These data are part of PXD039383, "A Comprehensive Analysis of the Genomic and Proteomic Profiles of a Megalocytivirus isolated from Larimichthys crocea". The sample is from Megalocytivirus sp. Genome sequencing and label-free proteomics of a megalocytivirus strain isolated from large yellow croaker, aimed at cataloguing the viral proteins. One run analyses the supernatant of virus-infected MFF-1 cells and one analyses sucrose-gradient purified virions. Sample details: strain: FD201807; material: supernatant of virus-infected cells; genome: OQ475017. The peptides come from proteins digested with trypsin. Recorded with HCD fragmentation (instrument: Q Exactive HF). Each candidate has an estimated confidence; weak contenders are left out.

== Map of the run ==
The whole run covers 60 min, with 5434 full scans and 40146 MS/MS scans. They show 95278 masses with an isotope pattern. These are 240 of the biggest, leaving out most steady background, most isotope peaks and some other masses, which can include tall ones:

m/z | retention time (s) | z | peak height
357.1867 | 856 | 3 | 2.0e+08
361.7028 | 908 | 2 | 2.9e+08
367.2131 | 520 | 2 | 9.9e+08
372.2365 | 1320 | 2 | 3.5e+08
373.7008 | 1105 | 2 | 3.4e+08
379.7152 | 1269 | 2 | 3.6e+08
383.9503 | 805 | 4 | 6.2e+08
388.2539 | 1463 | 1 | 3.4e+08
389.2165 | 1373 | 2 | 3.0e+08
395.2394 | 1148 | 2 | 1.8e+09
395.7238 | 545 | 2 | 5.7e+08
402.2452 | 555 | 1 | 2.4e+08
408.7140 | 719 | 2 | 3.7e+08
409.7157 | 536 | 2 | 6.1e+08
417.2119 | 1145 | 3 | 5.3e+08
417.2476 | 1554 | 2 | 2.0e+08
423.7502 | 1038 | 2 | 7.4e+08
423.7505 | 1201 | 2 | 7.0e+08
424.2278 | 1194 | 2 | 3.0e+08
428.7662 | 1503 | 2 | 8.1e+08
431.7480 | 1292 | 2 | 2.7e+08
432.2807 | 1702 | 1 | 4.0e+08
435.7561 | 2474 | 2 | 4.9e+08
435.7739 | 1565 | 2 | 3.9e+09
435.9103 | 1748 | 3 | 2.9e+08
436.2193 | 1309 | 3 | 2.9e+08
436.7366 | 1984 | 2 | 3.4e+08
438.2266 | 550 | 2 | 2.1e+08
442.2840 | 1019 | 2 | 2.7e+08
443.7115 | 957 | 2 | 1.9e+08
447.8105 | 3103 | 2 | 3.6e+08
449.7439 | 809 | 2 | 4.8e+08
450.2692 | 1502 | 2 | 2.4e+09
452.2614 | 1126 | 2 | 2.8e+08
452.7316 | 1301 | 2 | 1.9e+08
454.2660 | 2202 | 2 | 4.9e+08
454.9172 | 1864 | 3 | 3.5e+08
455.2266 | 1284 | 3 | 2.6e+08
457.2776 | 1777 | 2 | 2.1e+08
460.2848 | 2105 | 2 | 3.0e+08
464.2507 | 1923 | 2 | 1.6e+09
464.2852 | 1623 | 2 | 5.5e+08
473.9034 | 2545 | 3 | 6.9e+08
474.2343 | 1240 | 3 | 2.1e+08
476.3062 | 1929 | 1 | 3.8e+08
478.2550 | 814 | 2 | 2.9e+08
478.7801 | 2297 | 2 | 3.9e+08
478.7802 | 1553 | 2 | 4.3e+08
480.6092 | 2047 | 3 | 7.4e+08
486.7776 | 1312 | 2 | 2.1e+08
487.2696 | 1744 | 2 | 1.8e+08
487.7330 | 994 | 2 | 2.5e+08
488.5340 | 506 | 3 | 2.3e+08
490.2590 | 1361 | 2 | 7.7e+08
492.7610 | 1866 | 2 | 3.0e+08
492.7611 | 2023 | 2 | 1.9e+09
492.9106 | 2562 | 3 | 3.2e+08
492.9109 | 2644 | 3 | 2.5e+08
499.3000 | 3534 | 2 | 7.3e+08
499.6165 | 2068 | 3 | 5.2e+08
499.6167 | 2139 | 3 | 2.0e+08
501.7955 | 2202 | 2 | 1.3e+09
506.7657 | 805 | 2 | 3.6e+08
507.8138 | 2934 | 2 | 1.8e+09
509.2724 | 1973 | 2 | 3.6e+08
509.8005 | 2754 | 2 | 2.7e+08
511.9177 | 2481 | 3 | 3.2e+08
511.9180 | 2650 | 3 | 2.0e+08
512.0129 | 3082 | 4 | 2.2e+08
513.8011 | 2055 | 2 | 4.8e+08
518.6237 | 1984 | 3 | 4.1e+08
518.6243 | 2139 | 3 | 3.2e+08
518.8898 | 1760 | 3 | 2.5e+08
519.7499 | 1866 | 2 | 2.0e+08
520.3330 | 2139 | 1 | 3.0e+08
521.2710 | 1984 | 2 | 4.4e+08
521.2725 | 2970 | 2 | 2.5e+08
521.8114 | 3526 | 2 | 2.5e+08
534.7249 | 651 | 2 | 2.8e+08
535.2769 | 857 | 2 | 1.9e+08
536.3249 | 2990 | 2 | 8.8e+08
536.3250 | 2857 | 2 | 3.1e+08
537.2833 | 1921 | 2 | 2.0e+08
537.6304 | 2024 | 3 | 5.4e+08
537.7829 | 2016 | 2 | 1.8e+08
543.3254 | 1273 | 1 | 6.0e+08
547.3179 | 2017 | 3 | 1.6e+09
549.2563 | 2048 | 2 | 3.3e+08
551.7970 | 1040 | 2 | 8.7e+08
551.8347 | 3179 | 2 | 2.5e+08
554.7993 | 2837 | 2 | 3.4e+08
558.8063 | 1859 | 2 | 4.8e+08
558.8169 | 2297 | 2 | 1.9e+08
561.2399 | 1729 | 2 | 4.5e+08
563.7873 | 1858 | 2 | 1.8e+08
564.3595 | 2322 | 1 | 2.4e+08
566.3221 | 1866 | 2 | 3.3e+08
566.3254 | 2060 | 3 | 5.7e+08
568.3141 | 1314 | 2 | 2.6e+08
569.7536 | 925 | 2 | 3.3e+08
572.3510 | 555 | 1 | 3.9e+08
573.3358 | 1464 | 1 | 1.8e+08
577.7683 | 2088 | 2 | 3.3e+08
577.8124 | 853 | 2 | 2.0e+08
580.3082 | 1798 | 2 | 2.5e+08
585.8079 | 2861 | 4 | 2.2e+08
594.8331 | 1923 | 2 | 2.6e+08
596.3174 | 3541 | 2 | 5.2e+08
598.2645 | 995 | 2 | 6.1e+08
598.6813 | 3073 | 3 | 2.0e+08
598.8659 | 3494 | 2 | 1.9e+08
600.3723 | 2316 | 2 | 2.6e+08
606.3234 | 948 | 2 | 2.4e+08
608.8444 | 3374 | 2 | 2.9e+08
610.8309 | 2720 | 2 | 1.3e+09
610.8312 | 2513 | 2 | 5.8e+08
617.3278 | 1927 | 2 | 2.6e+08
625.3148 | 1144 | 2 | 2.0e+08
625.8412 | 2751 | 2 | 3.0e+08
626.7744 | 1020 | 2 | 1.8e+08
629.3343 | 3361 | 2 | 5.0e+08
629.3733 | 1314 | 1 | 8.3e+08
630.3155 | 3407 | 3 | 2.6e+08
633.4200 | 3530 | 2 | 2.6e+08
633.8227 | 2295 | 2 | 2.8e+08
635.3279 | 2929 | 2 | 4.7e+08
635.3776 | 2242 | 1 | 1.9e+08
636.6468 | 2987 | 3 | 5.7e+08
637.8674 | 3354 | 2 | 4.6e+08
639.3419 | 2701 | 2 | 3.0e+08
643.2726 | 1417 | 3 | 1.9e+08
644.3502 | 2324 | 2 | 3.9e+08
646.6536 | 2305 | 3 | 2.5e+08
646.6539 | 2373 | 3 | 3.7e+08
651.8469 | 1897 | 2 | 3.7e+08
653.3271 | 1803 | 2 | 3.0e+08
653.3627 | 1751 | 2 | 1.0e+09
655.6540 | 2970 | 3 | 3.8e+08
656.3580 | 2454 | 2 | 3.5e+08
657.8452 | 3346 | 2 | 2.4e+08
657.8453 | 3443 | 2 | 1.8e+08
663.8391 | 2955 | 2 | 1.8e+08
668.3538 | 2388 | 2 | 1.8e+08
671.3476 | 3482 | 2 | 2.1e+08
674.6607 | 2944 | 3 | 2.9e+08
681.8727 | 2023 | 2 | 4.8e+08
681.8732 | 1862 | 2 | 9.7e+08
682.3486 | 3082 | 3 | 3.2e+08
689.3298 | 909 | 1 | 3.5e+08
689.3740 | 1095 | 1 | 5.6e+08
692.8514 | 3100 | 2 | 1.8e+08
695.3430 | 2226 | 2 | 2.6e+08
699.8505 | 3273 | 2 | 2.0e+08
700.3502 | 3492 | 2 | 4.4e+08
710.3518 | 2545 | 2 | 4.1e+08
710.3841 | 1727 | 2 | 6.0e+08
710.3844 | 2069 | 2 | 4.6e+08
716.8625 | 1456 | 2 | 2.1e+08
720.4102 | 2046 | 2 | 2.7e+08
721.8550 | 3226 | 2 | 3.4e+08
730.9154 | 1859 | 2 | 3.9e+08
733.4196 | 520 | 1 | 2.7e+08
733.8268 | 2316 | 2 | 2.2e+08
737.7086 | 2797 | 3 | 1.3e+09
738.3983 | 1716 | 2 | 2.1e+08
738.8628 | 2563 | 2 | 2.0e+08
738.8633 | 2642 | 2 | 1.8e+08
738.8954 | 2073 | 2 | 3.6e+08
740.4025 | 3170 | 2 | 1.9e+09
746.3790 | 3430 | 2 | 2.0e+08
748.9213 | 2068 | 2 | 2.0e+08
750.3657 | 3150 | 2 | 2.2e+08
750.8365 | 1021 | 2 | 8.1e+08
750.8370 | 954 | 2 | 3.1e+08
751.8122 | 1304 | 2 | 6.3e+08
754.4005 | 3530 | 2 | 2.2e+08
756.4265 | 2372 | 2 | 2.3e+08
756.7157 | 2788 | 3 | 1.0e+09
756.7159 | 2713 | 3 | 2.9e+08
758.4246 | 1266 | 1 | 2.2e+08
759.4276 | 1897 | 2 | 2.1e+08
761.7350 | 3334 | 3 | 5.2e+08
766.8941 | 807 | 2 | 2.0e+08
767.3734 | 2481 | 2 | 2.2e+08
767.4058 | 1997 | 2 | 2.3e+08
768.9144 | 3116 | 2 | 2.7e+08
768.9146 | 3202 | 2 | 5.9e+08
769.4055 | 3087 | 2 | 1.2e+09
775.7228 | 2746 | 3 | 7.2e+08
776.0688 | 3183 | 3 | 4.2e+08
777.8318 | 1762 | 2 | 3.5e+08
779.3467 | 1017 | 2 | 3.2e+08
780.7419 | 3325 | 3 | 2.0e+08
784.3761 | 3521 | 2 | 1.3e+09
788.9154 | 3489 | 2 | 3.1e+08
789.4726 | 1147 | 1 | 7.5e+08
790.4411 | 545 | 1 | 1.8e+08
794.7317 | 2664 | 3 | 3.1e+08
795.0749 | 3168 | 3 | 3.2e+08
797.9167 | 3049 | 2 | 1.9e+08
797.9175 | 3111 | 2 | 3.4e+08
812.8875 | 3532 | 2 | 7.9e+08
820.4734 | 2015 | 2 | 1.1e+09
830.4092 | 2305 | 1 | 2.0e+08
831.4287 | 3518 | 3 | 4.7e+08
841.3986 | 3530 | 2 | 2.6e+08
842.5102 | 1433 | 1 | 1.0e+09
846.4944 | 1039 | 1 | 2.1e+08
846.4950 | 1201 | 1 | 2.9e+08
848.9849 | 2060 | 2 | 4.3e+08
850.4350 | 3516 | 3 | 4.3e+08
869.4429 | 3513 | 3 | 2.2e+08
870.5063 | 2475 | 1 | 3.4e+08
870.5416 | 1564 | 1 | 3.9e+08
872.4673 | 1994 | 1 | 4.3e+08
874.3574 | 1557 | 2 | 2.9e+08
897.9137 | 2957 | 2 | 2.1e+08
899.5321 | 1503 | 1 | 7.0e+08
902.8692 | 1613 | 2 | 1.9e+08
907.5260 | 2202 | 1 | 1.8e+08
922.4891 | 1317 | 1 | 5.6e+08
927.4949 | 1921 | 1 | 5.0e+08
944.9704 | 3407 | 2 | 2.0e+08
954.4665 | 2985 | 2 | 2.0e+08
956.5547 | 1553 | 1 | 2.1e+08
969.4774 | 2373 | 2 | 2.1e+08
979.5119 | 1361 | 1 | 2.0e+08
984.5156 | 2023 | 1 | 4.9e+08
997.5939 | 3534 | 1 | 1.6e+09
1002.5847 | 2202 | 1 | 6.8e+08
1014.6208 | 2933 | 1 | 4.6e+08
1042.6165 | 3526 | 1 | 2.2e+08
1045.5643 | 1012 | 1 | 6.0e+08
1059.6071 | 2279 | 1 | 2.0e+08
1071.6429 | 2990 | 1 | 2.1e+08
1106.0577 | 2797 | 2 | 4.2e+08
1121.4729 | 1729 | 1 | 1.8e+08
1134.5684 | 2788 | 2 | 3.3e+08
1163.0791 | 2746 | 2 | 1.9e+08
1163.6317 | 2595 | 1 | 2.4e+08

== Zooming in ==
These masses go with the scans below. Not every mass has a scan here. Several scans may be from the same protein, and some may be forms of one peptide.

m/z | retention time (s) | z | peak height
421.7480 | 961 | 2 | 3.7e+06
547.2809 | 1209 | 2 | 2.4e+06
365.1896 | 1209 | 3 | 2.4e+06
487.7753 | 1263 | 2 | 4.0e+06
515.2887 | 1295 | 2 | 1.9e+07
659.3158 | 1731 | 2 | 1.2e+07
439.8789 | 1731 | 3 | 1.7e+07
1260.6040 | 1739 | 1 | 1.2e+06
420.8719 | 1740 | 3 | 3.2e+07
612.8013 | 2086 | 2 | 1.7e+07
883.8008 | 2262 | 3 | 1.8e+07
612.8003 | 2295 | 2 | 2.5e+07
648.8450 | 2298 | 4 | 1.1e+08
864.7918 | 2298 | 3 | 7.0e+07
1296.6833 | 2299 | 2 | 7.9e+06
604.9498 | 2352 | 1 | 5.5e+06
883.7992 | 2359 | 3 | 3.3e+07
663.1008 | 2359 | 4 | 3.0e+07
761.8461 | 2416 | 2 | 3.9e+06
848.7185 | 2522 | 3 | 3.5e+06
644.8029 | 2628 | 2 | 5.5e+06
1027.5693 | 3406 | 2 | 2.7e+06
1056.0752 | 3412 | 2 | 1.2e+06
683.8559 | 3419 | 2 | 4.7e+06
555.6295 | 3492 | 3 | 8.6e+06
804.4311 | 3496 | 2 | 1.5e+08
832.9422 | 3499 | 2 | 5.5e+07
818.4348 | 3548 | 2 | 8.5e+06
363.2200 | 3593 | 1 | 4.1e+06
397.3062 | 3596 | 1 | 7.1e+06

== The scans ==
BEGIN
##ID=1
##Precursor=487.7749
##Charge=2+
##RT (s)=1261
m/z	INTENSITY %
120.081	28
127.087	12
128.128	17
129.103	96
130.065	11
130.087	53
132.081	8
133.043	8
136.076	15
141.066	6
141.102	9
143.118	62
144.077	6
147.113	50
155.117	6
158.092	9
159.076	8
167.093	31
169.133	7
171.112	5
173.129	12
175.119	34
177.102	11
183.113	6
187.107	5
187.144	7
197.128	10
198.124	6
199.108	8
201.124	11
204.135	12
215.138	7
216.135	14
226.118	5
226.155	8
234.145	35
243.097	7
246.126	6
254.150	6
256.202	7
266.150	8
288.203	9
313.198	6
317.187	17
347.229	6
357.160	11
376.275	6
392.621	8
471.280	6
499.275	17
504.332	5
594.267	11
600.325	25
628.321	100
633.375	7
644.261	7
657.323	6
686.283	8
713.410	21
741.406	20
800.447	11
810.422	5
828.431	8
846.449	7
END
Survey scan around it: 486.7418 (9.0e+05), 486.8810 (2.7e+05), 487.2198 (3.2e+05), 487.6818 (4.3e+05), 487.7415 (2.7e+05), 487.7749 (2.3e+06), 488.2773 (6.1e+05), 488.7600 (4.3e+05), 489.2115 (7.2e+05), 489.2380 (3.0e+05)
Peptide: [+57.0215]-RVWELSK
Chance of being right: 60%
Also possible: none of these, 40%
Interpreted peaks:
y1-H2O: 129.103
y1-NH3: 130.087
y1: 147.113
y2-H2O: 216.135
y2: 234.145
b2: 313.198
y3: 347.229
a3: 471.280
b3: 499.275
a4: 600.325
b4: 628.321
a5: 713.410
b5: 741.406
a6: 800.447
b6-H2O: 810.422
b6: 828.431

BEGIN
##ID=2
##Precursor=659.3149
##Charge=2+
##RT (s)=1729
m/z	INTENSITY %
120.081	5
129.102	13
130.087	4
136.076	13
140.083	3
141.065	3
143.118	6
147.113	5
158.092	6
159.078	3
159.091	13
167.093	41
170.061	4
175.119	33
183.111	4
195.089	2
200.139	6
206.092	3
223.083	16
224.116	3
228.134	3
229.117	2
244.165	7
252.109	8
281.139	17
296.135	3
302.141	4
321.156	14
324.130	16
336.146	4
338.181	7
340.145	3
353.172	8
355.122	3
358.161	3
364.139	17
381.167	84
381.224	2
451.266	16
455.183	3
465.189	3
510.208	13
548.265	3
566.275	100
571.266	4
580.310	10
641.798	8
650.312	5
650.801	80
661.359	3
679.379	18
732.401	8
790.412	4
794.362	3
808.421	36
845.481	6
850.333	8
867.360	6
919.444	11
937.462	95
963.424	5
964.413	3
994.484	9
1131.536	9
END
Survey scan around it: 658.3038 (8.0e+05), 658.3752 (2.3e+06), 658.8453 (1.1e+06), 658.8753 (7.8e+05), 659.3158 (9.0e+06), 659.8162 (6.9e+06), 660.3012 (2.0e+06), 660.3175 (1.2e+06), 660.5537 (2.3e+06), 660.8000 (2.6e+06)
Peptide: WH[+57.0215]EEVEIYR
Chance of being right: 90%
Interpreted peaks:
immonium Y: 136.076
y1-NH3: 158.092
immonium W: 159.091
y1: 175.119
internal EV: 229.117
internal H[+57.0215]E-CO: 296.135
y2-NH3: 321.156
internal H[+57.0215]E: 324.130
y2: 338.181
a2: 353.172
internal EEV: 358.161
b2: 381.167
y3: 451.266
b3: 510.208
y8^2: 566.275
y4: 580.310
p-H2O^2: 650.312
p-NH3^2: 650.801
y5-H2O: 661.359
y5: 679.379
y6-H2O: 790.412
y6: 808.421
b6: 867.360
y7-H2O: 919.444
y7: 937.462
y8: 1131.536

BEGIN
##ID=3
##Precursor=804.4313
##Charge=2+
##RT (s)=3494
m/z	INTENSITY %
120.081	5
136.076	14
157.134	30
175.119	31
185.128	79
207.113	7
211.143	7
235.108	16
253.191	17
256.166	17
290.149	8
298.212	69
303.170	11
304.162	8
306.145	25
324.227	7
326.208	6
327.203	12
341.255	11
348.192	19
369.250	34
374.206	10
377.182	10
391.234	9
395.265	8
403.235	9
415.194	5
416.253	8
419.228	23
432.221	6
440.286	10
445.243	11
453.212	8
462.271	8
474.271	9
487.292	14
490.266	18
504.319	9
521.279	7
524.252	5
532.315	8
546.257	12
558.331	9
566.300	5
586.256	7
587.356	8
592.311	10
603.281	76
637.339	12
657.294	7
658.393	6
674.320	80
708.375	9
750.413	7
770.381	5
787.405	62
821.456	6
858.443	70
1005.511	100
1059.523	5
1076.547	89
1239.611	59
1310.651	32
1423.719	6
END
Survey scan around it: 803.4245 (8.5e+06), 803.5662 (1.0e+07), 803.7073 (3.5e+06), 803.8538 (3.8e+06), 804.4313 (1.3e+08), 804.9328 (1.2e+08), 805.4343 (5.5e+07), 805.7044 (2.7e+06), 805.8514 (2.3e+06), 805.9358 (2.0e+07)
Peptide: ALLAYAFALAGNQER
Chance of being right: 99%
Interpreted peaks:
immonium F: 120.081
immonium Y: 136.076
a2: 157.134
y1: 175.119
b2: 185.128
internal AY-CO: 207.113
internal AY: 235.108
internal ALA: 256.166
internal AFA: 290.149
b3: 298.212
y2: 304.162
internal AYA: 306.145
a4: 341.255
internal LAY: 348.192
b4: 369.250
internal AFAL: 403.235
y3-NH3: 415.194
internal LAYA: 419.228
y3: 432.221
internal AYAF: 453.212
a5: 504.319
b5: 532.315
y4: 546.257
y5-NH3: 586.256
y5: 603.281
y6-NH3: 657.294
y6: 674.320
b7: 750.413
y7-NH3: 770.381
y7: 787.405
b8: 821.456
y8: 858.443
y9: 1005.511
y10-NH3: 1059.523
y10: 1076.547
y11: 1239.611
y12: 1310.651
y13: 1423.719

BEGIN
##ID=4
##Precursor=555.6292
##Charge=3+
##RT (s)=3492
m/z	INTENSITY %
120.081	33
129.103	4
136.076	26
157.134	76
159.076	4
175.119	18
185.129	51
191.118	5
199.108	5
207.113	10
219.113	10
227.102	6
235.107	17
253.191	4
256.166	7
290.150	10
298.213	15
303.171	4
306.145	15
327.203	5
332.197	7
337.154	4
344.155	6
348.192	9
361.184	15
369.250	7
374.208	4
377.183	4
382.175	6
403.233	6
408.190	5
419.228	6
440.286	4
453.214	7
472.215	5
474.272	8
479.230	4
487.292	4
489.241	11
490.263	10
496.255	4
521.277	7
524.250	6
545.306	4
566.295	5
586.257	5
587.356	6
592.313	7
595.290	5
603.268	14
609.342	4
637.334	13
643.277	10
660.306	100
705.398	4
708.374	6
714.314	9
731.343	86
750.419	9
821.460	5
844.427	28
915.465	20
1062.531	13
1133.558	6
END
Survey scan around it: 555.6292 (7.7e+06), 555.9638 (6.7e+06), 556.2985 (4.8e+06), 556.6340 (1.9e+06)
Relative to scan 3, this peptide measures about 57.02 Da heavier. Shared peaks include that scan's b2, b3, b4, b7, b8 and y1. Shifted by that mass: scan 3's y2 to 361.184, y3 to 489.241, y5 to 660.306, y6 to 731.343, y7 to 844.427.
Peptide: ALLAYAFALAGNQE[+57.0215]R
Chance of being right: 90%
Interpreted peaks:
immonium F: 120.081
immonium Y: 136.076
a2: 157.134
y1: 175.119
b2: 185.129
internal AF-CO: 191.118
internal AY-CO: 207.113
internal AF: 219.113
internal AY: 235.107
internal ALA: 256.166
internal AFA: 290.150
b3: 298.213
internal AYA: 306.145
internal FAL: 332.197
y2-NH3: 344.155
internal LAY: 348.192
y2: 361.184
b4: 369.250
internal YAF: 382.175
internal AFAL: 403.233
internal LAYA: 419.228
internal AYAF: 453.214
y3-NH3: 472.215
y3: 489.241
y4-NH3: 586.257
y5-NH3: 643.277
y5: 660.306
y6-NH3: 714.314
y6: 731.343
b7: 750.419
b8: 821.460
y7: 844.427
y8: 915.465
y9: 1062.531

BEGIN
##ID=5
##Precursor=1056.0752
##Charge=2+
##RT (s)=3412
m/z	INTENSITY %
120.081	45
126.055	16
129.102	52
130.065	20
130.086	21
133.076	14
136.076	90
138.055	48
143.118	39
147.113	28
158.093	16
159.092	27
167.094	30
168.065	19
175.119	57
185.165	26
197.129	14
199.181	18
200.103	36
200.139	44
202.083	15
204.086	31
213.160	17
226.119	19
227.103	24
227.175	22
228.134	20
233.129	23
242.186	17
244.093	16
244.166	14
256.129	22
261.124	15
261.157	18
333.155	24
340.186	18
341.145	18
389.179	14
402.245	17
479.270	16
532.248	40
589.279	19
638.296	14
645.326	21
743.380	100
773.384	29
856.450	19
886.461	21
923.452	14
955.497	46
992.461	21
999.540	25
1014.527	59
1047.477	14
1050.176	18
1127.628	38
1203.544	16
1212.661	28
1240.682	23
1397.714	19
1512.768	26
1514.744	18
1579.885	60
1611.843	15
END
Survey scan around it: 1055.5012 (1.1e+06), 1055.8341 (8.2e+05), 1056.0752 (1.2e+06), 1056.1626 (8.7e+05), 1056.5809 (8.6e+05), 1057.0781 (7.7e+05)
Peptide: ILTATVDNANVLLQID[+57.0215]NAR
Chance of being right: 70%
Also possible: none of these, 30%
From: Keratin, type I cytoskeletal 14 (KRT14, P02533, Homo sapiens) (or a close relative), a common contaminant, if the peptide is right
Interpreted peaks:
y1-NH3: 158.093
y1: 175.119
a2: 199.181
b2: 227.175
y4: 532.248
y5: 645.326
y6: 773.384
y7: 886.461
y8: 999.540
y10: 1212.661
y12: 1397.714
y13: 1512.768
b15: 1579.885
y14: 1611.843

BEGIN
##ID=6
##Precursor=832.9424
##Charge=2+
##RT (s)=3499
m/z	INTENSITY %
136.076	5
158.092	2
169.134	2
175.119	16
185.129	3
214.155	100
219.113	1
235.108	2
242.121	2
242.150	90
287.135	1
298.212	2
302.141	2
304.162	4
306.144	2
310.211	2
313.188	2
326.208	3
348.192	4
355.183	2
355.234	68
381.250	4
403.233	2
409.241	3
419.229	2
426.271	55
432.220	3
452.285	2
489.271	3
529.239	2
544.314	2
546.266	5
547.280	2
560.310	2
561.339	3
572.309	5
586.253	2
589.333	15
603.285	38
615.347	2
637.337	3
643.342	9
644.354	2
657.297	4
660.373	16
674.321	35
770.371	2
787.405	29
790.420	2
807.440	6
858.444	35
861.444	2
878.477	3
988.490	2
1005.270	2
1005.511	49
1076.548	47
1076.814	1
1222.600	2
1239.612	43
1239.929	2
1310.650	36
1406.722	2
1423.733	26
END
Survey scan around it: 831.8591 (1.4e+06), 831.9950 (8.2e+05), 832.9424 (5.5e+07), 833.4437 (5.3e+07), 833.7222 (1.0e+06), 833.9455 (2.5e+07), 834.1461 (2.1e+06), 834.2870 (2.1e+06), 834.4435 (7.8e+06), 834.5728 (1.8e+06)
Relative to scan 3, the neutral mass is about 57.02 Da heavier. Recurring here: scan 3's y6, y7, y8, y9, y10, y11, y12 and y13. Shifted by that mass: that scan's b2 to 242.150, b3 to 355.234, b4 to 426.271, b5 to 589.333, b7 to 807.440.
Peptide: [+57.0215]-ALLAYAFALAGNQER
Chance of being right: 65%
Also possible: none of these, 35%
Interpreted peaks:
immonium Y: 136.076
y1-NH3: 158.092
y1: 175.119
internal LA: 185.129
a2: 214.155
internal AF: 219.113
internal AY: 235.108
b2: 242.150
y2-NH3: 287.135
internal LLA: 298.212
y2: 304.162
internal AYA: 306.144
internal ALAG: 313.188
internal LAY: 348.192
b3: 355.234
internal AFAL: 403.233
internal LAYA: 419.229
b4: 426.271
y3: 432.220
y4-NH3: 529.239
y4: 546.266
a5: 561.339
y5-NH3: 586.253
b5: 589.333
y5: 603.285
y6-NH3: 657.297
b6: 660.373
y6: 674.321
y7: 787.405
b7: 807.440
y8: 858.444
b8: 878.477
y9-NH3: 988.490
y9: 1005.511
y10: 1076.548
y11: 1239.612
y12: 1310.650
y13: 1423.733

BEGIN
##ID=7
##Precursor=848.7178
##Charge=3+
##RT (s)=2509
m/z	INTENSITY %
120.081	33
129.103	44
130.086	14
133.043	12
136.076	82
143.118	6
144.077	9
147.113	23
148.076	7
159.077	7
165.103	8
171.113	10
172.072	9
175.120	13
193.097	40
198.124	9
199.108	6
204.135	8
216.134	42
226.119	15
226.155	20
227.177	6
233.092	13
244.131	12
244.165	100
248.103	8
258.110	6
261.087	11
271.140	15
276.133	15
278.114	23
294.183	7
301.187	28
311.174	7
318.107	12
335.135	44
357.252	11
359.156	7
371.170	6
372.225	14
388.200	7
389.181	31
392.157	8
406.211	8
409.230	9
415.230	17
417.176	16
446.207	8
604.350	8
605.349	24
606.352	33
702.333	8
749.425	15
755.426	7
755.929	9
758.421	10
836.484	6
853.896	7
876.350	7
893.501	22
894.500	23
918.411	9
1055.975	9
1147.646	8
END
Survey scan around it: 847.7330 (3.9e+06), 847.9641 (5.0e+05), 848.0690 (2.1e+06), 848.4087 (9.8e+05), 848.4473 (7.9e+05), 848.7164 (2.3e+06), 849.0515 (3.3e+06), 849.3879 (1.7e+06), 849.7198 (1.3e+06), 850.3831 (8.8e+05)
Peptide: YNGVFQEC[+57.0215]C[+57.0215]QAED[+57.0215]KGAC[+57.0215]LLPK
Chance of being right: 20%
Also possible: YNGVFQEC[+57.0215]C[+57.0215]QAE[+57.0215]DKGAC[+57.0215]LLPK, 15%; none of these, 65%
Interpreted peaks (best match):
immonium F: 120.081
y1-H2O: 129.103
y1-NH3: 130.086
immonium C(cam): 133.043
immonium Y: 136.076
y1: 147.113
y2-H2O: 226.155
y2: 244.165
b2-NH3: 261.087
internal NGV: 271.140
b2: 278.114
b3-NH3: 318.107
b3: 335.135
y3: 357.252
b4-NH3: 417.176
y7: 758.421
y14^2: 853.896
y15^2: 918.411
y17^2: 1055.975

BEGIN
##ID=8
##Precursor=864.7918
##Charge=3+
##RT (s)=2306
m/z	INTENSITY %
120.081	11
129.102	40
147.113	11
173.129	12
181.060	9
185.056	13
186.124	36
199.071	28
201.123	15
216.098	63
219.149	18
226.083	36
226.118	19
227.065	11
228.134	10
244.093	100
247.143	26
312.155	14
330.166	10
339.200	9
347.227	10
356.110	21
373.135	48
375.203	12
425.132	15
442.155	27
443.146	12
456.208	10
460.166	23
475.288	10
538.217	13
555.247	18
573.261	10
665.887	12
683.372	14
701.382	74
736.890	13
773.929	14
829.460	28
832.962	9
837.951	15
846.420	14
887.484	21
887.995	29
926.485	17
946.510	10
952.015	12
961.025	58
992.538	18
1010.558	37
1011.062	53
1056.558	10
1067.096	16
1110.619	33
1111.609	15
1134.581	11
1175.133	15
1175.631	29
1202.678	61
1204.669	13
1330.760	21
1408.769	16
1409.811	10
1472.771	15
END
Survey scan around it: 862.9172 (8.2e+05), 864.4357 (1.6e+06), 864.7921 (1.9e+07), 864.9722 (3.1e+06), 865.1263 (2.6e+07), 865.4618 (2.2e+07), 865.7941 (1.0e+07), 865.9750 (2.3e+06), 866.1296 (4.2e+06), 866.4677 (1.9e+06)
Peptide: NEESLVFVQTDKPIYKPEQTVK
Chance of being right: 99%
Interpreted peaks:
immonium F: 120.081
y1-H2O: 129.102
y1: 147.113
internal SL-CO: 173.129
internal SL: 201.123
a2: 216.098
internal VF-CO: 219.149
b2-H2O: 226.083
b2-NH3: 227.065
internal VQ: 228.134
b2: 244.093
internal VF: 247.143
internal ESL-H2O: 312.155
internal ESL: 330.166
y3: 347.227
b3-NH3: 356.110
b3: 373.135
internal FVQ: 375.203
b4-H2O: 442.155
b4-NH3: 443.146
internal PEQT: 456.208
b4: 460.166
y4: 475.288
b5-H2O: 555.247
b5: 573.261
y11^2: 665.887
y6-H2O: 683.372
y6: 701.382
y13^2: 773.929
y14^2: 837.951
y15^2: 887.484
y16-H2O^2: 952.015
y16^2: 961.025
y8: 992.538
y17^2: 1010.558
y17^2 M+1: 1011.062
y18^2: 1067.096
y19^2: 1110.619
y20^2: 1175.133
y20^2 M+1: 1175.631
y10: 1202.678
y11: 1330.760

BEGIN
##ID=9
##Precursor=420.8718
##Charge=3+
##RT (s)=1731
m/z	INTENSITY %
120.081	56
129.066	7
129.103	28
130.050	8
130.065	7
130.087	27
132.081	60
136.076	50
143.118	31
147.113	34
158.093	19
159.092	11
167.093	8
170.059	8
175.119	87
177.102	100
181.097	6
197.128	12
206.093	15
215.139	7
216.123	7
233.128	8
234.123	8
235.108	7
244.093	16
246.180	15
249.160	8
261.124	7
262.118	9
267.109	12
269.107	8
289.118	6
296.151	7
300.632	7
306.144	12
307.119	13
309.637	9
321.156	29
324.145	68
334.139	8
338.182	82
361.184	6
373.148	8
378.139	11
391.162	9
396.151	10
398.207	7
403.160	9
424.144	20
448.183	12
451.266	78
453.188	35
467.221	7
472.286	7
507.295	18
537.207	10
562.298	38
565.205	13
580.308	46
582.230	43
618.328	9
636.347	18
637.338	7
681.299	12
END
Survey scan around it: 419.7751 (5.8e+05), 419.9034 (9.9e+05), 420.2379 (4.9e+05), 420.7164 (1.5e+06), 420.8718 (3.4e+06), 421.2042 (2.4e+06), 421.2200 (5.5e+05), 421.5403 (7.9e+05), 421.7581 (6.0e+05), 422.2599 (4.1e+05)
Against scan 2, the neutral mass is about 57.02 Da lighter. Recurring here: scan 2's y1, y2, y3 and y4. Moved by the same mass: that scan's b2 to 324.145, b3 to 453.188.
Peptide: WHEEVEIYR
Chance of being right: 99%
Interpreted peaks:
immonium Y: 136.076
y1-NH3: 158.093
immonium W: 159.092
y1: 175.119
internal HE: 267.109
a2: 296.151
y2-NH3: 321.156
b2: 324.145
y2: 338.182
internal HEE-H2O: 378.139
internal HEE: 396.151
y3: 451.266
b3: 453.188
y4-H2O: 562.298
y4: 580.308
b4: 582.230
b5: 681.299

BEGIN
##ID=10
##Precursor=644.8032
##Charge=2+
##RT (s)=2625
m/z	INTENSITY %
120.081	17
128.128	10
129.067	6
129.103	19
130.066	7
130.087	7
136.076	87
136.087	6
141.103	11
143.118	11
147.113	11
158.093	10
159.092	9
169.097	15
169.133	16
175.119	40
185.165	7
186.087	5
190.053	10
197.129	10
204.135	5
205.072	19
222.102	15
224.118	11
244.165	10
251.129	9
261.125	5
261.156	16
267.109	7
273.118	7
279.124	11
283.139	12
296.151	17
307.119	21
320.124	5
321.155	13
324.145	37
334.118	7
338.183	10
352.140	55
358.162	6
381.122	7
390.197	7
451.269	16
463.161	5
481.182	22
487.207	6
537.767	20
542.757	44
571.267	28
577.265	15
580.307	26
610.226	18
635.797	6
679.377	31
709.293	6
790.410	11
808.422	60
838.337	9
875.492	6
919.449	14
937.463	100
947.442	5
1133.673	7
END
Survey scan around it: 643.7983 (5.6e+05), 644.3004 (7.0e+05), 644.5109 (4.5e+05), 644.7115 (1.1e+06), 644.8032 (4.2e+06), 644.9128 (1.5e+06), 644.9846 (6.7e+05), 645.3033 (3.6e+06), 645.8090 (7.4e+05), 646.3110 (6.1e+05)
Against scan 9, this peptide measures about 28.00 Da heavier. Shared peaks include scan 9's y1, y2, y3 and y4. Shifted by that mass: that scan's b2 to 352.140, b3 to 481.182, b4 to 610.226, b5 to 709.293.
Peptide: [+27.9949]-WHEEVEIYR
Chance of being right: 90%
Interpreted peaks:
immonium Y: 136.076
y1-NH3: 158.093
immonium W: 159.092
y1: 175.119
internal HE: 267.109
y2-NH3: 321.155
a2: 324.145
y2: 338.183
b2: 352.140
internal EEV: 358.162
y3: 451.269
b3: 481.182
internal EEVE: 487.207
y8^2: 537.767
y4: 580.307
b4: 610.226
p-H2O^2: 635.797
y5: 679.377
b5: 709.293
y6-H2O: 790.410
y6: 808.422
b6: 838.337
y7-H2O: 919.449
y7: 937.463

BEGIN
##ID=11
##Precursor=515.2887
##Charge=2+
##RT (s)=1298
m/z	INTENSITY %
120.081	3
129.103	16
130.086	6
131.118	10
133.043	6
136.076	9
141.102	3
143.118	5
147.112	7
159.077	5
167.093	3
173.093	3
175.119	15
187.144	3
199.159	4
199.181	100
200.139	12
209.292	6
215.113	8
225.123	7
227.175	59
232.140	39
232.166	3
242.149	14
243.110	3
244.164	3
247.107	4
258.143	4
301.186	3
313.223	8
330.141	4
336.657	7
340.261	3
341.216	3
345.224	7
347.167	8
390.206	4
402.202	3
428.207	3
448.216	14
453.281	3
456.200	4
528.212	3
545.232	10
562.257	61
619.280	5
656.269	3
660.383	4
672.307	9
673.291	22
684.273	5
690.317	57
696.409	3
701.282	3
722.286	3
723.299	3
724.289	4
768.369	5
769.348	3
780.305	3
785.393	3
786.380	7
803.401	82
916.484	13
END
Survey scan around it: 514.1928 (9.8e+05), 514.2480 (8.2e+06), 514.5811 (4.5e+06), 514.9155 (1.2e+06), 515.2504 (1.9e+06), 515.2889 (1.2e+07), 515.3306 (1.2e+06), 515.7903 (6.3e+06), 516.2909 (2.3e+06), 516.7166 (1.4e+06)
Peptide: LLLQNTD[+57.0215]R
Chance of being right: 60%
Also possible: none of these, 40%
Interpreted peaks:
y1: 175.119
a2: 199.181
internal QN-CO: 215.113
b2: 227.175
internal LQ: 242.149
internal QN: 243.110
y2-NH3: 330.141
y5-H2O^2: 336.657
b3: 340.261
y2: 347.167
y6^2: 402.202
y3: 448.216
y4-NH3: 545.232
y4: 562.257
y5-H2O: 672.307
y5-NH3: 673.291
y5: 690.317
y6-H2O: 785.393
y6-NH3: 786.380
y6: 803.401
y7: 916.484

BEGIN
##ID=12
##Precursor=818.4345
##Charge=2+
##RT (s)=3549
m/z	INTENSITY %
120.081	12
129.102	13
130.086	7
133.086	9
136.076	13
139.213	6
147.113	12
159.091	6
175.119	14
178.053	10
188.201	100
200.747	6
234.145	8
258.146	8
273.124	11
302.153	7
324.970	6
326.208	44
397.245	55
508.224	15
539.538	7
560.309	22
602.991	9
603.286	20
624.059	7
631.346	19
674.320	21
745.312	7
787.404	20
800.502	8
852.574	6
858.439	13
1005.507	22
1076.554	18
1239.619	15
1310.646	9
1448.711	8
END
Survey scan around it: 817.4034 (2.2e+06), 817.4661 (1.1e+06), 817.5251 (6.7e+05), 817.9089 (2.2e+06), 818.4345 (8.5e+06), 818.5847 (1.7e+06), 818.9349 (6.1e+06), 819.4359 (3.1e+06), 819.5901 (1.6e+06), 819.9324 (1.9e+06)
Compared with scan 3, the neutral mass is about 28.01 Da heavier. Shared peaks include scan 3's y5, y6, y7, y8, y9, y10, y11 and y12. Moved by the same mass: that scan's b5 to 560.309.
Peptide: [+27.9949]-ALLAYAFALAGNQER
Chance of being right: 90%
Interpreted peaks:
immonium F: 120.081
immonium Y: 136.076
y1: 175.119
b3: 326.208
b4: 397.245
b5: 560.309
y5: 603.286
b6: 631.346
y6: 674.320
y7: 787.404
y8: 858.439
y9: 1005.507
y10: 1076.554
y11: 1239.619
y12: 1310.646

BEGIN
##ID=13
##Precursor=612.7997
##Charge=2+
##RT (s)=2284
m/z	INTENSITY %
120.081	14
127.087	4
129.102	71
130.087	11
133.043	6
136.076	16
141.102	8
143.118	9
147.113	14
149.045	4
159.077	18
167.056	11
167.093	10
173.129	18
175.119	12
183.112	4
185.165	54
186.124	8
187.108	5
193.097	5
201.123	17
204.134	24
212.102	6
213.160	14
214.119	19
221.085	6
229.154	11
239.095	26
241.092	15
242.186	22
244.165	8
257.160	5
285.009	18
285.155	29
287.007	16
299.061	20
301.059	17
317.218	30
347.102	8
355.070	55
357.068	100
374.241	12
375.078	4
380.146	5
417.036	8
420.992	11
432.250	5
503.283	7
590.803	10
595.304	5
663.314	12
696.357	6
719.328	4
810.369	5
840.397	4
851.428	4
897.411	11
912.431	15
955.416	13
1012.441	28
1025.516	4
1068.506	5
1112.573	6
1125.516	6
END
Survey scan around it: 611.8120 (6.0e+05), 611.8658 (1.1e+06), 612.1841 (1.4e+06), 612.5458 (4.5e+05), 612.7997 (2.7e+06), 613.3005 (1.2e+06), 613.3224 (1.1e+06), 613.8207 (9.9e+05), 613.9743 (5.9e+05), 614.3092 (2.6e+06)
Peptide: VLDSFC[+57.0215]E[+57.0215]GLK
Chance of being right: 60%
Also possible: VLDSFC[+57.0215]EGLK[+57.0215], 5%; none of these, 35%
Interpreted peaks (best match):
immonium F: 120.081
y1-H2O: 129.102
y1-NH3: 130.087
immonium C(cam): 133.043
y1: 147.113
a2: 185.165
b2: 213.160
y2-H2O: 242.186
y3: 317.218
y4: 503.283
y5: 663.314
y7: 897.411
y8: 1012.441
y9: 1125.516

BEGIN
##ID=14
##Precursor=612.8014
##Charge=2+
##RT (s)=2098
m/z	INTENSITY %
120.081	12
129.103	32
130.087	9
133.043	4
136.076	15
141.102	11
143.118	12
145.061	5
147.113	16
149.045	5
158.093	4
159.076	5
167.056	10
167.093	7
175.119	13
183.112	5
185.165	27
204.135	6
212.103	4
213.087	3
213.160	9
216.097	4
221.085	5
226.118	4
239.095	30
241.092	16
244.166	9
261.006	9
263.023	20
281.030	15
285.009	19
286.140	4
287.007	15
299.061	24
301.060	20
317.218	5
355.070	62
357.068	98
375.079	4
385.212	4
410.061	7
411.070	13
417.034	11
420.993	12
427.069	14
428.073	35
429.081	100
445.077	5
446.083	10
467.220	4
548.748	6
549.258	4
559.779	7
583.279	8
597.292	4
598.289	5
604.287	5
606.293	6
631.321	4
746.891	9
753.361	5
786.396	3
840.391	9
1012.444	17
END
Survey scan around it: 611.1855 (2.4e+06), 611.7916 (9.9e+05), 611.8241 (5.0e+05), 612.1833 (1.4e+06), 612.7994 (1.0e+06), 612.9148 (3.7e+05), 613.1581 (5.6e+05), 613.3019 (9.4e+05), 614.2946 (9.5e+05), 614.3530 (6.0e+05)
Peptide: VLD[+57.0215]SFC[+57.0215]EGLK
Chance of being right: 40%
Also possible: none of these, 60%
Interpreted peaks:
immonium F: 120.081
y1-H2O: 129.103
y1-NH3: 130.087
immonium C(cam): 133.043
y1: 147.113
a2: 185.165
b2: 213.160
y3: 317.218
b3: 385.212
p-NH3^2: 604.287
y5: 606.293
y6: 753.361
y7: 840.391
y8: 1012.444

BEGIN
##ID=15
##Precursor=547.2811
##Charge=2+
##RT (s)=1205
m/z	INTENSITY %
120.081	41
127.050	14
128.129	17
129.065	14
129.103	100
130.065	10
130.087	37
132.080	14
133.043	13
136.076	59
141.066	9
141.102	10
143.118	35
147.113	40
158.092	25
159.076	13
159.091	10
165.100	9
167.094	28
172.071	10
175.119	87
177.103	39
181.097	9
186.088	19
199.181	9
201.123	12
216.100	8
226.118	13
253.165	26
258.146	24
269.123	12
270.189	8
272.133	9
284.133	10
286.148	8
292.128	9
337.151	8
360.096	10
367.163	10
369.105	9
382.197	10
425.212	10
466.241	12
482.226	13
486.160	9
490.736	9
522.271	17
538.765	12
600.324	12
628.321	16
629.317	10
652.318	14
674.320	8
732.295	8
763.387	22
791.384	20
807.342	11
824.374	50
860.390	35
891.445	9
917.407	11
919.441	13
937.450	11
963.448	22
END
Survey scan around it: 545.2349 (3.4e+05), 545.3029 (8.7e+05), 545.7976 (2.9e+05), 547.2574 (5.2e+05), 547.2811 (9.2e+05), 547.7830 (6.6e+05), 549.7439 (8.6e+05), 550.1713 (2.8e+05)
Peptide: IRD[+57.0215]WYQR
Chance of being right: 90%
From: Keratin, type I cytoskeletal 14 (KRT14, P02533, Homo sapiens) (or a close relative), a common contaminant
Interpreted peaks:
immonium Y: 136.076
y1-NH3: 158.092
immonium W: 159.091
y1: 175.119
b2-NH3: 253.165
b2: 270.189
y2-NH3: 286.148
b3-NH3: 425.212
y3: 466.241
y6-NH3^2: 482.226
y6^2: 490.736
p-NH3^2: 538.765
a4: 600.324
b4: 628.321
y4: 652.318
a5: 763.387
b5: 791.384
y5-NH3: 807.342
y5: 824.374
a6: 891.445
b6: 919.441
y6-NH3: 963.448

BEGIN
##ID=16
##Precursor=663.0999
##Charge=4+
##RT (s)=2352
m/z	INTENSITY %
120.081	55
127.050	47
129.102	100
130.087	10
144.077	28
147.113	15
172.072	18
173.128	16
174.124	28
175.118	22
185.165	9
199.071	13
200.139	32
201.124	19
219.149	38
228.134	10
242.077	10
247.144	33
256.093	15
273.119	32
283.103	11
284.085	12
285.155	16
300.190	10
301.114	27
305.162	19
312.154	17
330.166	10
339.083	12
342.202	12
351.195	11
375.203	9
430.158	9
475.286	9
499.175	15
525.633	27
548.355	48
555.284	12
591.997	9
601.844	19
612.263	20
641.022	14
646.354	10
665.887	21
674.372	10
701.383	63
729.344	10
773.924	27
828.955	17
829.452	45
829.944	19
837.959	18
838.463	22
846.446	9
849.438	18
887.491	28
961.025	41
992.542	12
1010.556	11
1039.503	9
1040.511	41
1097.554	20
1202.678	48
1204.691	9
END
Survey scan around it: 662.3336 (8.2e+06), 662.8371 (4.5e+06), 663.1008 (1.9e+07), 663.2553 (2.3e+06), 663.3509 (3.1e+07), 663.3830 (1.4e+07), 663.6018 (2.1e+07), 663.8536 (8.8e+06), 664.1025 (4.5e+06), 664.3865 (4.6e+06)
Compared with scan 8, the neutral mass is about 57.02 Da heavier. Shared peaks include scan 8's y8, y10, y11^2, y13^2, y14^2, y15^2, y16^2 and y17^2. Moved by the same mass: that scan's b2 to 301.114, b3 to 430.158.
Peptide: NE[+57.0215]ESLVFVQTDKPIYKPEQTVK
Chance of being right: 55%
Also possible: [+57.0215]-NEESLVFVQTDKPIYKPEQTVK, 25%; none of these, 20%
Interpreted peaks (best match):
immonium F: 120.081
y1-H2O: 129.102
y1-NH3: 130.087
y1: 147.113
internal SL-CO: 173.128
internal VQ-CO: 200.139
internal SL: 201.124
internal VF-CO: 219.149
internal VQ: 228.134
internal VF: 247.144
a2: 273.119
b2-H2O: 283.103
b2-NH3: 284.085
internal SLV: 300.190
b2: 301.114
internal ESL-H2O: 312.154
internal ESL: 330.166
y6^2: 351.195
internal FVQ: 375.203
b3: 430.158
y4: 475.286
b4-H2O: 499.175
y15^3: 591.997
y10^2: 601.844
b5-H2O: 612.263
y16^3: 641.022
y11^2: 665.887
y6: 701.383
b6: 729.344
y13^2: 773.924
y14-H2O^2: 828.955
y14-NH3^2: 829.452
y14^2: 837.959
y14^2 M+1: 838.463
y15^2: 887.491
y16^2: 961.025
y8: 992.542
y17^2: 1010.556
y10: 1202.678

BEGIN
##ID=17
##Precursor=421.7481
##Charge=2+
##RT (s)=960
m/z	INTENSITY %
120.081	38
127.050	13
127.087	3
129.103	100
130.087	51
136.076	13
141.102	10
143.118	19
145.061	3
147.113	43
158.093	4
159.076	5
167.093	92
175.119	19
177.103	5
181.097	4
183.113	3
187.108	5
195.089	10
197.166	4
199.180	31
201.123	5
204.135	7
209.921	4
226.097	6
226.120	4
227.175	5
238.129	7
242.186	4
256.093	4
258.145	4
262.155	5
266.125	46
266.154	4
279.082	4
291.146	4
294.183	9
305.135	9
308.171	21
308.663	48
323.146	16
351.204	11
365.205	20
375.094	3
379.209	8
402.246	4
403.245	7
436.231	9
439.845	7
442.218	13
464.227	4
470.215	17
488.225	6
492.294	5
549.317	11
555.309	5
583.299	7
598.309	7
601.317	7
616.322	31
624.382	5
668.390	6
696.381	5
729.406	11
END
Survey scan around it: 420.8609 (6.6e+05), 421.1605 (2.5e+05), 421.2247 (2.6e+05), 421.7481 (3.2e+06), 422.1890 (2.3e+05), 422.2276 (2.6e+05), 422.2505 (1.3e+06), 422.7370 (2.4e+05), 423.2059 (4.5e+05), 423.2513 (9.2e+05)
Peptide: LLH[+57.0215]AGFK
Chance of being right: 60%
Also possible: none of these, 40%
Interpreted peaks:
immonium F: 120.081
y1-H2O: 129.103
y1-NH3: 130.087
y1: 147.113
a2: 199.180
b2: 227.175
b5-H2O^2: 266.154
y2: 294.183
y5^2: 308.663
internal H[+57.0215]AG: 323.146
y3: 351.204
y6^2: 365.205
internal LH[+57.0215]A: 379.209
b3-H2O: 403.245
internal LH[+57.0215]AG: 436.231
internal H[+57.0215]AGF: 470.215
b4: 492.294
b5: 549.317
y5: 616.322
a6: 668.390
b6: 696.381
y6: 729.406

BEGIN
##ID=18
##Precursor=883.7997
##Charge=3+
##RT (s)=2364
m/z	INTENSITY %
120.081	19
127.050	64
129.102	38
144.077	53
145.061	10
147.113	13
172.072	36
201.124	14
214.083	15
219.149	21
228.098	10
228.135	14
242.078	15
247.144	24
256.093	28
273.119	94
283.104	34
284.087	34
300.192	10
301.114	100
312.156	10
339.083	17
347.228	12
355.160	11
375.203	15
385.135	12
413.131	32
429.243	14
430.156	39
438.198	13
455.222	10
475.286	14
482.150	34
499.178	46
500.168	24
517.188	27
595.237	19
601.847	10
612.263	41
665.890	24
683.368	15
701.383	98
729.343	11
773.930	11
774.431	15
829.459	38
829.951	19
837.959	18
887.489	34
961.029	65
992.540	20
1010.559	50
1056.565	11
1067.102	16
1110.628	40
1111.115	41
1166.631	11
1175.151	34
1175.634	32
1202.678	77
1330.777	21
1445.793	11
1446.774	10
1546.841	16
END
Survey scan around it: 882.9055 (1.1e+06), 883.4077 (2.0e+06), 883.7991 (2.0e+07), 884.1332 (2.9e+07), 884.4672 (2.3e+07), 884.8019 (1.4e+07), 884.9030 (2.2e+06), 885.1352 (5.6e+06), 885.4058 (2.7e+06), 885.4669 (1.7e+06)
Against scan 8, the neutral mass is about 57.02 Da heavier. Shared peaks include that scan's y13^2, y14^2, y15^2, y16^2, y17^2, y18^2, y19^2 and y20^2. Shifted by that mass: scan 8's b2 to 301.114, b3 to 430.156, b4 to 517.188.
Peptide: [+57.0215]-NEESLVFVQTDKPIYKPEQTVK
Chance of being right: 80%
Also possible: NE[+57.0215]ESLVFVQTDKPIYKPEQTVK, 10%
Interpreted peaks (best match):
immonium F: 120.081
y1-H2O: 129.102
a1: 144.077
y1: 147.113
b1: 172.072
internal SL: 201.124
internal VF-CO: 219.149
internal VQ: 228.135
internal VF: 247.144
a2: 273.119
b2-H2O: 283.104
b2-NH3: 284.087
internal SLV: 300.192
b2: 301.114
y3: 347.228
internal PEQ: 355.160
internal FVQ: 375.203
b3-NH3: 413.131
b3: 430.156
y4: 475.286
b4-H2O: 499.178
b4-NH3: 500.168
b4: 517.188
y10^2: 601.847
b5-H2O: 612.263
y11^2: 665.890
y6-H2O: 683.368
y6: 701.383
b6: 729.343
y13^2: 773.930
y13^2 M+1: 774.431
y14^2: 837.959
y15^2: 887.489
y16^2: 961.029
y8: 992.540
y17^2: 1010.559
y18^2: 1067.102
y19^2: 1110.628
y20-NH3^2: 1166.631
y20^2: 1175.151
y10: 1202.678
y11: 1330.777
y12: 1445.793
y13: 1546.841

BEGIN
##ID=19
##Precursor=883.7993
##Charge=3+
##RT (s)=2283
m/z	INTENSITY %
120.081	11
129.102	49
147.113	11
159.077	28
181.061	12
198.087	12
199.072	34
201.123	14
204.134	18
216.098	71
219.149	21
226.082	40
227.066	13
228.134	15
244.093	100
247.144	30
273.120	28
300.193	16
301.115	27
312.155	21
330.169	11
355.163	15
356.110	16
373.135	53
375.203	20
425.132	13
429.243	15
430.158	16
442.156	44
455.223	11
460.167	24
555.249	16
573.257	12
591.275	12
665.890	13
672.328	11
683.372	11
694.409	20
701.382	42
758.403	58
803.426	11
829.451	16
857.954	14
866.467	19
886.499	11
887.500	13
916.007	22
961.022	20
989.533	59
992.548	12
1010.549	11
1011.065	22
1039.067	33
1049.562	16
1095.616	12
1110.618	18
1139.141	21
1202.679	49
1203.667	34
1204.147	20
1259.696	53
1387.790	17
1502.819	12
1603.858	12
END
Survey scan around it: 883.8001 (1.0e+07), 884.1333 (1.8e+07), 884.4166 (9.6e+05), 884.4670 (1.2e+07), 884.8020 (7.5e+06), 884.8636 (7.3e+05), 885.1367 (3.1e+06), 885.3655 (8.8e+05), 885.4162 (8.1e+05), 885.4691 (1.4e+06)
Against scan 8, this peptide measures about 57.02 Da heavier. The peaks in common include that scan's b2, b3, b4, b5, y1 and y6. Moved by the same mass, divided by the ion's charge: scan 8's y8 to 1049.562, y10 to 1259.696, y11 to 1387.790, y11^2 to 694.409, y14^2 to 866.467.
Peptide: NEESLVFVQTDKPIYK[+57.0215]PEQTVK
Chance of being right: 55%
Also possible: NEESLVFVQTDKPIYKPE[+57.0215]QTVK, 15%; none of these, 30%
Interpreted peaks (best match):
immonium F: 120.081
y1-H2O: 129.102
y1: 147.113
internal SL: 201.123
a2: 216.098
internal VF-CO: 219.149
b2-H2O: 226.082
b2-NH3: 227.066
internal VQ: 228.134
b2: 244.093
internal VF: 247.144
internal SLV: 300.193
internal PEQ: 355.163
b3-NH3: 356.110
b3: 373.135
internal FVQ: 375.203
b4-H2O: 442.156
b4: 460.167
b5: 573.257
b6: 672.328
y6-H2O: 683.372
y11^2: 694.409
y6: 701.382
y14-NH3^2: 857.954
y14^2: 866.467
y7: 886.499
y15^2: 916.007
y16^2: 989.533
y17^2: 1039.067
y8: 1049.562
y18^2: 1095.616
y19^2: 1139.141
y10: 1259.696
y11: 1387.790
y12: 1502.819
y13: 1603.858

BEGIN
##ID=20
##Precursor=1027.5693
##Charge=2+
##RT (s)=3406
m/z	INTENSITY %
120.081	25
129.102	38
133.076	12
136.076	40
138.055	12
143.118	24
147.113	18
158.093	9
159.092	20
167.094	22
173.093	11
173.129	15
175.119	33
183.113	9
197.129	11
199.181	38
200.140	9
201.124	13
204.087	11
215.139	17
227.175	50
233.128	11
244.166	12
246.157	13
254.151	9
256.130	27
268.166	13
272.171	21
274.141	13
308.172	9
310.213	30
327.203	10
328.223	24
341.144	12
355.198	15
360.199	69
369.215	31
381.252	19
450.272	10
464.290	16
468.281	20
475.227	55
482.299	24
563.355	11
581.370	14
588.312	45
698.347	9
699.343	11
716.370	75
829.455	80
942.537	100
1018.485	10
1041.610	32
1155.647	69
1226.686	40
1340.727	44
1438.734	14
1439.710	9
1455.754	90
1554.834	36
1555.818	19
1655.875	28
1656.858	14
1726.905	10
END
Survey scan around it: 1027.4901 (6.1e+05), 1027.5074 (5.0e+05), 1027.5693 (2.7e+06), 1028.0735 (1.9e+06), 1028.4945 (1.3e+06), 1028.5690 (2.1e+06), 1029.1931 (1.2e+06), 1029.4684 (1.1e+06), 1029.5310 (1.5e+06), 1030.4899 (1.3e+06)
Peptide: ILTATVDNANVLLQIDNAR
Chance of being right: 99%
From: Keratin, type I cytoskeletal 14 (KRT14, P02533, Homo sapiens) (or a close relative), a common contaminant
Interpreted peaks:
y1-NH3: 158.093
internal TA: 173.093
internal TV-CO: 173.129
y1: 175.119
internal TV-H2O: 183.113
internal LT-H2O: 197.129
a2: 199.181
internal TV: 201.124
internal LT: 215.139
b2: 227.175
y2: 246.157
internal TAT-H2O: 256.130
internal TAT: 274.141
b3-H2O: 310.213
internal NVL: 327.203
b3: 328.223
y3: 360.199
b4-H2O: 381.252
y4: 475.227
b5-H2O: 482.299
b6-H2O: 581.370
y5: 588.312
y6-NH3: 699.343
y6: 716.370
y7: 829.455
y8: 942.537
y9: 1041.610
y10: 1155.647
y11: 1226.686
y12: 1340.727
y13-NH3: 1438.734
y13: 1455.754
y14: 1554.834
y15: 1655.875
y16: 1726.905

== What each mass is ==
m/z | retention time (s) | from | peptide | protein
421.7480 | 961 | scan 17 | LLH[+57.0215]AGFK (uncertain) | -
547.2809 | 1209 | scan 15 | IRD[+57.0215]WYQR | KRT14 of Homo sapiens (or a close relative), a contaminant
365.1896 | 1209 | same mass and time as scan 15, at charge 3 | IRD[+57.0215]WYQR | KRT14 of Homo sapiens (or a close relative), a contaminant
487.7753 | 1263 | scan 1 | [+57.0215]-RVWELSK (uncertain) | -
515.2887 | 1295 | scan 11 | LLLQNTD[+57.0215]R (uncertain) | -
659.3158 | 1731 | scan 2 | WH[+57.0215]EEVEIYR | -
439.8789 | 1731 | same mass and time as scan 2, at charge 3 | WH[+57.0215]EEVEIYR | -
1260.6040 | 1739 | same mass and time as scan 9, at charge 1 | WHEEVEIYR | -
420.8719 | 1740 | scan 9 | WHEEVEIYR | -
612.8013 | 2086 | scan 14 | VLD[+57.0215]SFC[+57.0215]EGLK (only a guess) | -
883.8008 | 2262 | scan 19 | NEESLVFVQTDKPIYK[+57.0215]PEQTVK (uncertain) | -
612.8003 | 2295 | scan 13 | VLDSFC[+57.0215]E[+57.0215]GLK (uncertain) | -
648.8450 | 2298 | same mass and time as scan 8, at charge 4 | NEESLVFVQTDKPIYKPEQTVK | -
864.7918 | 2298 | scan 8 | NEESLVFVQTDKPIYKPEQTVK | -
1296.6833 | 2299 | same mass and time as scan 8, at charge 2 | NEESLVFVQTDKPIYKPEQTVK | -
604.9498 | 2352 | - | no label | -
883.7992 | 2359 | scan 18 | [+57.0215]-NEESLVFVQTDKPIYKPEQTVK (site uncertain) | -
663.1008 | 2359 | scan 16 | NE[+57.0215]ESLVFVQTDKPIYKPEQTVK (site uncertain) | -
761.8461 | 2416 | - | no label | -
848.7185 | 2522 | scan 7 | YNGVFQEC[+57.0215]C[+57.0215]QAED[+57.0215]KGAC[+57.0215]LLPK (only a guess) | -
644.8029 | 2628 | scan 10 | [+27.9949]-WHEEVEIYR | -
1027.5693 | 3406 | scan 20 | ILTATVDNANVLLQIDNAR | KRT14 of Homo sapiens (or a close relative), a contaminant
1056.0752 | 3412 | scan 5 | ILTATVDNANVLLQID[+57.0215]NAR (uncertain) | KRT14 of Homo sapiens (or a close relative), a contaminant, if the peptide is right
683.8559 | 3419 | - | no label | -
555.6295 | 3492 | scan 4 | ALLAYAFALAGNQE[+57.0215]R | -
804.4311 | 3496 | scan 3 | ALLAYAFALAGNQER | -
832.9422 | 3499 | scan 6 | [+57.0215]-ALLAYAFALAGNQER (uncertain) | -
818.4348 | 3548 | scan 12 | [+27.9949]-ALLAYAFALAGNQER | -
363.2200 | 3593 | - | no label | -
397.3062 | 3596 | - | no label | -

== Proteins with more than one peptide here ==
- Scans 15 and 20: 2 peptides of Keratin, type I cytoskeletal 14 (KRT14, P02533, Homo sapiens), a common contaminant. These scans cover residues 147-153 and 176-194 of its 472 residues. Scan 5 may belong here too.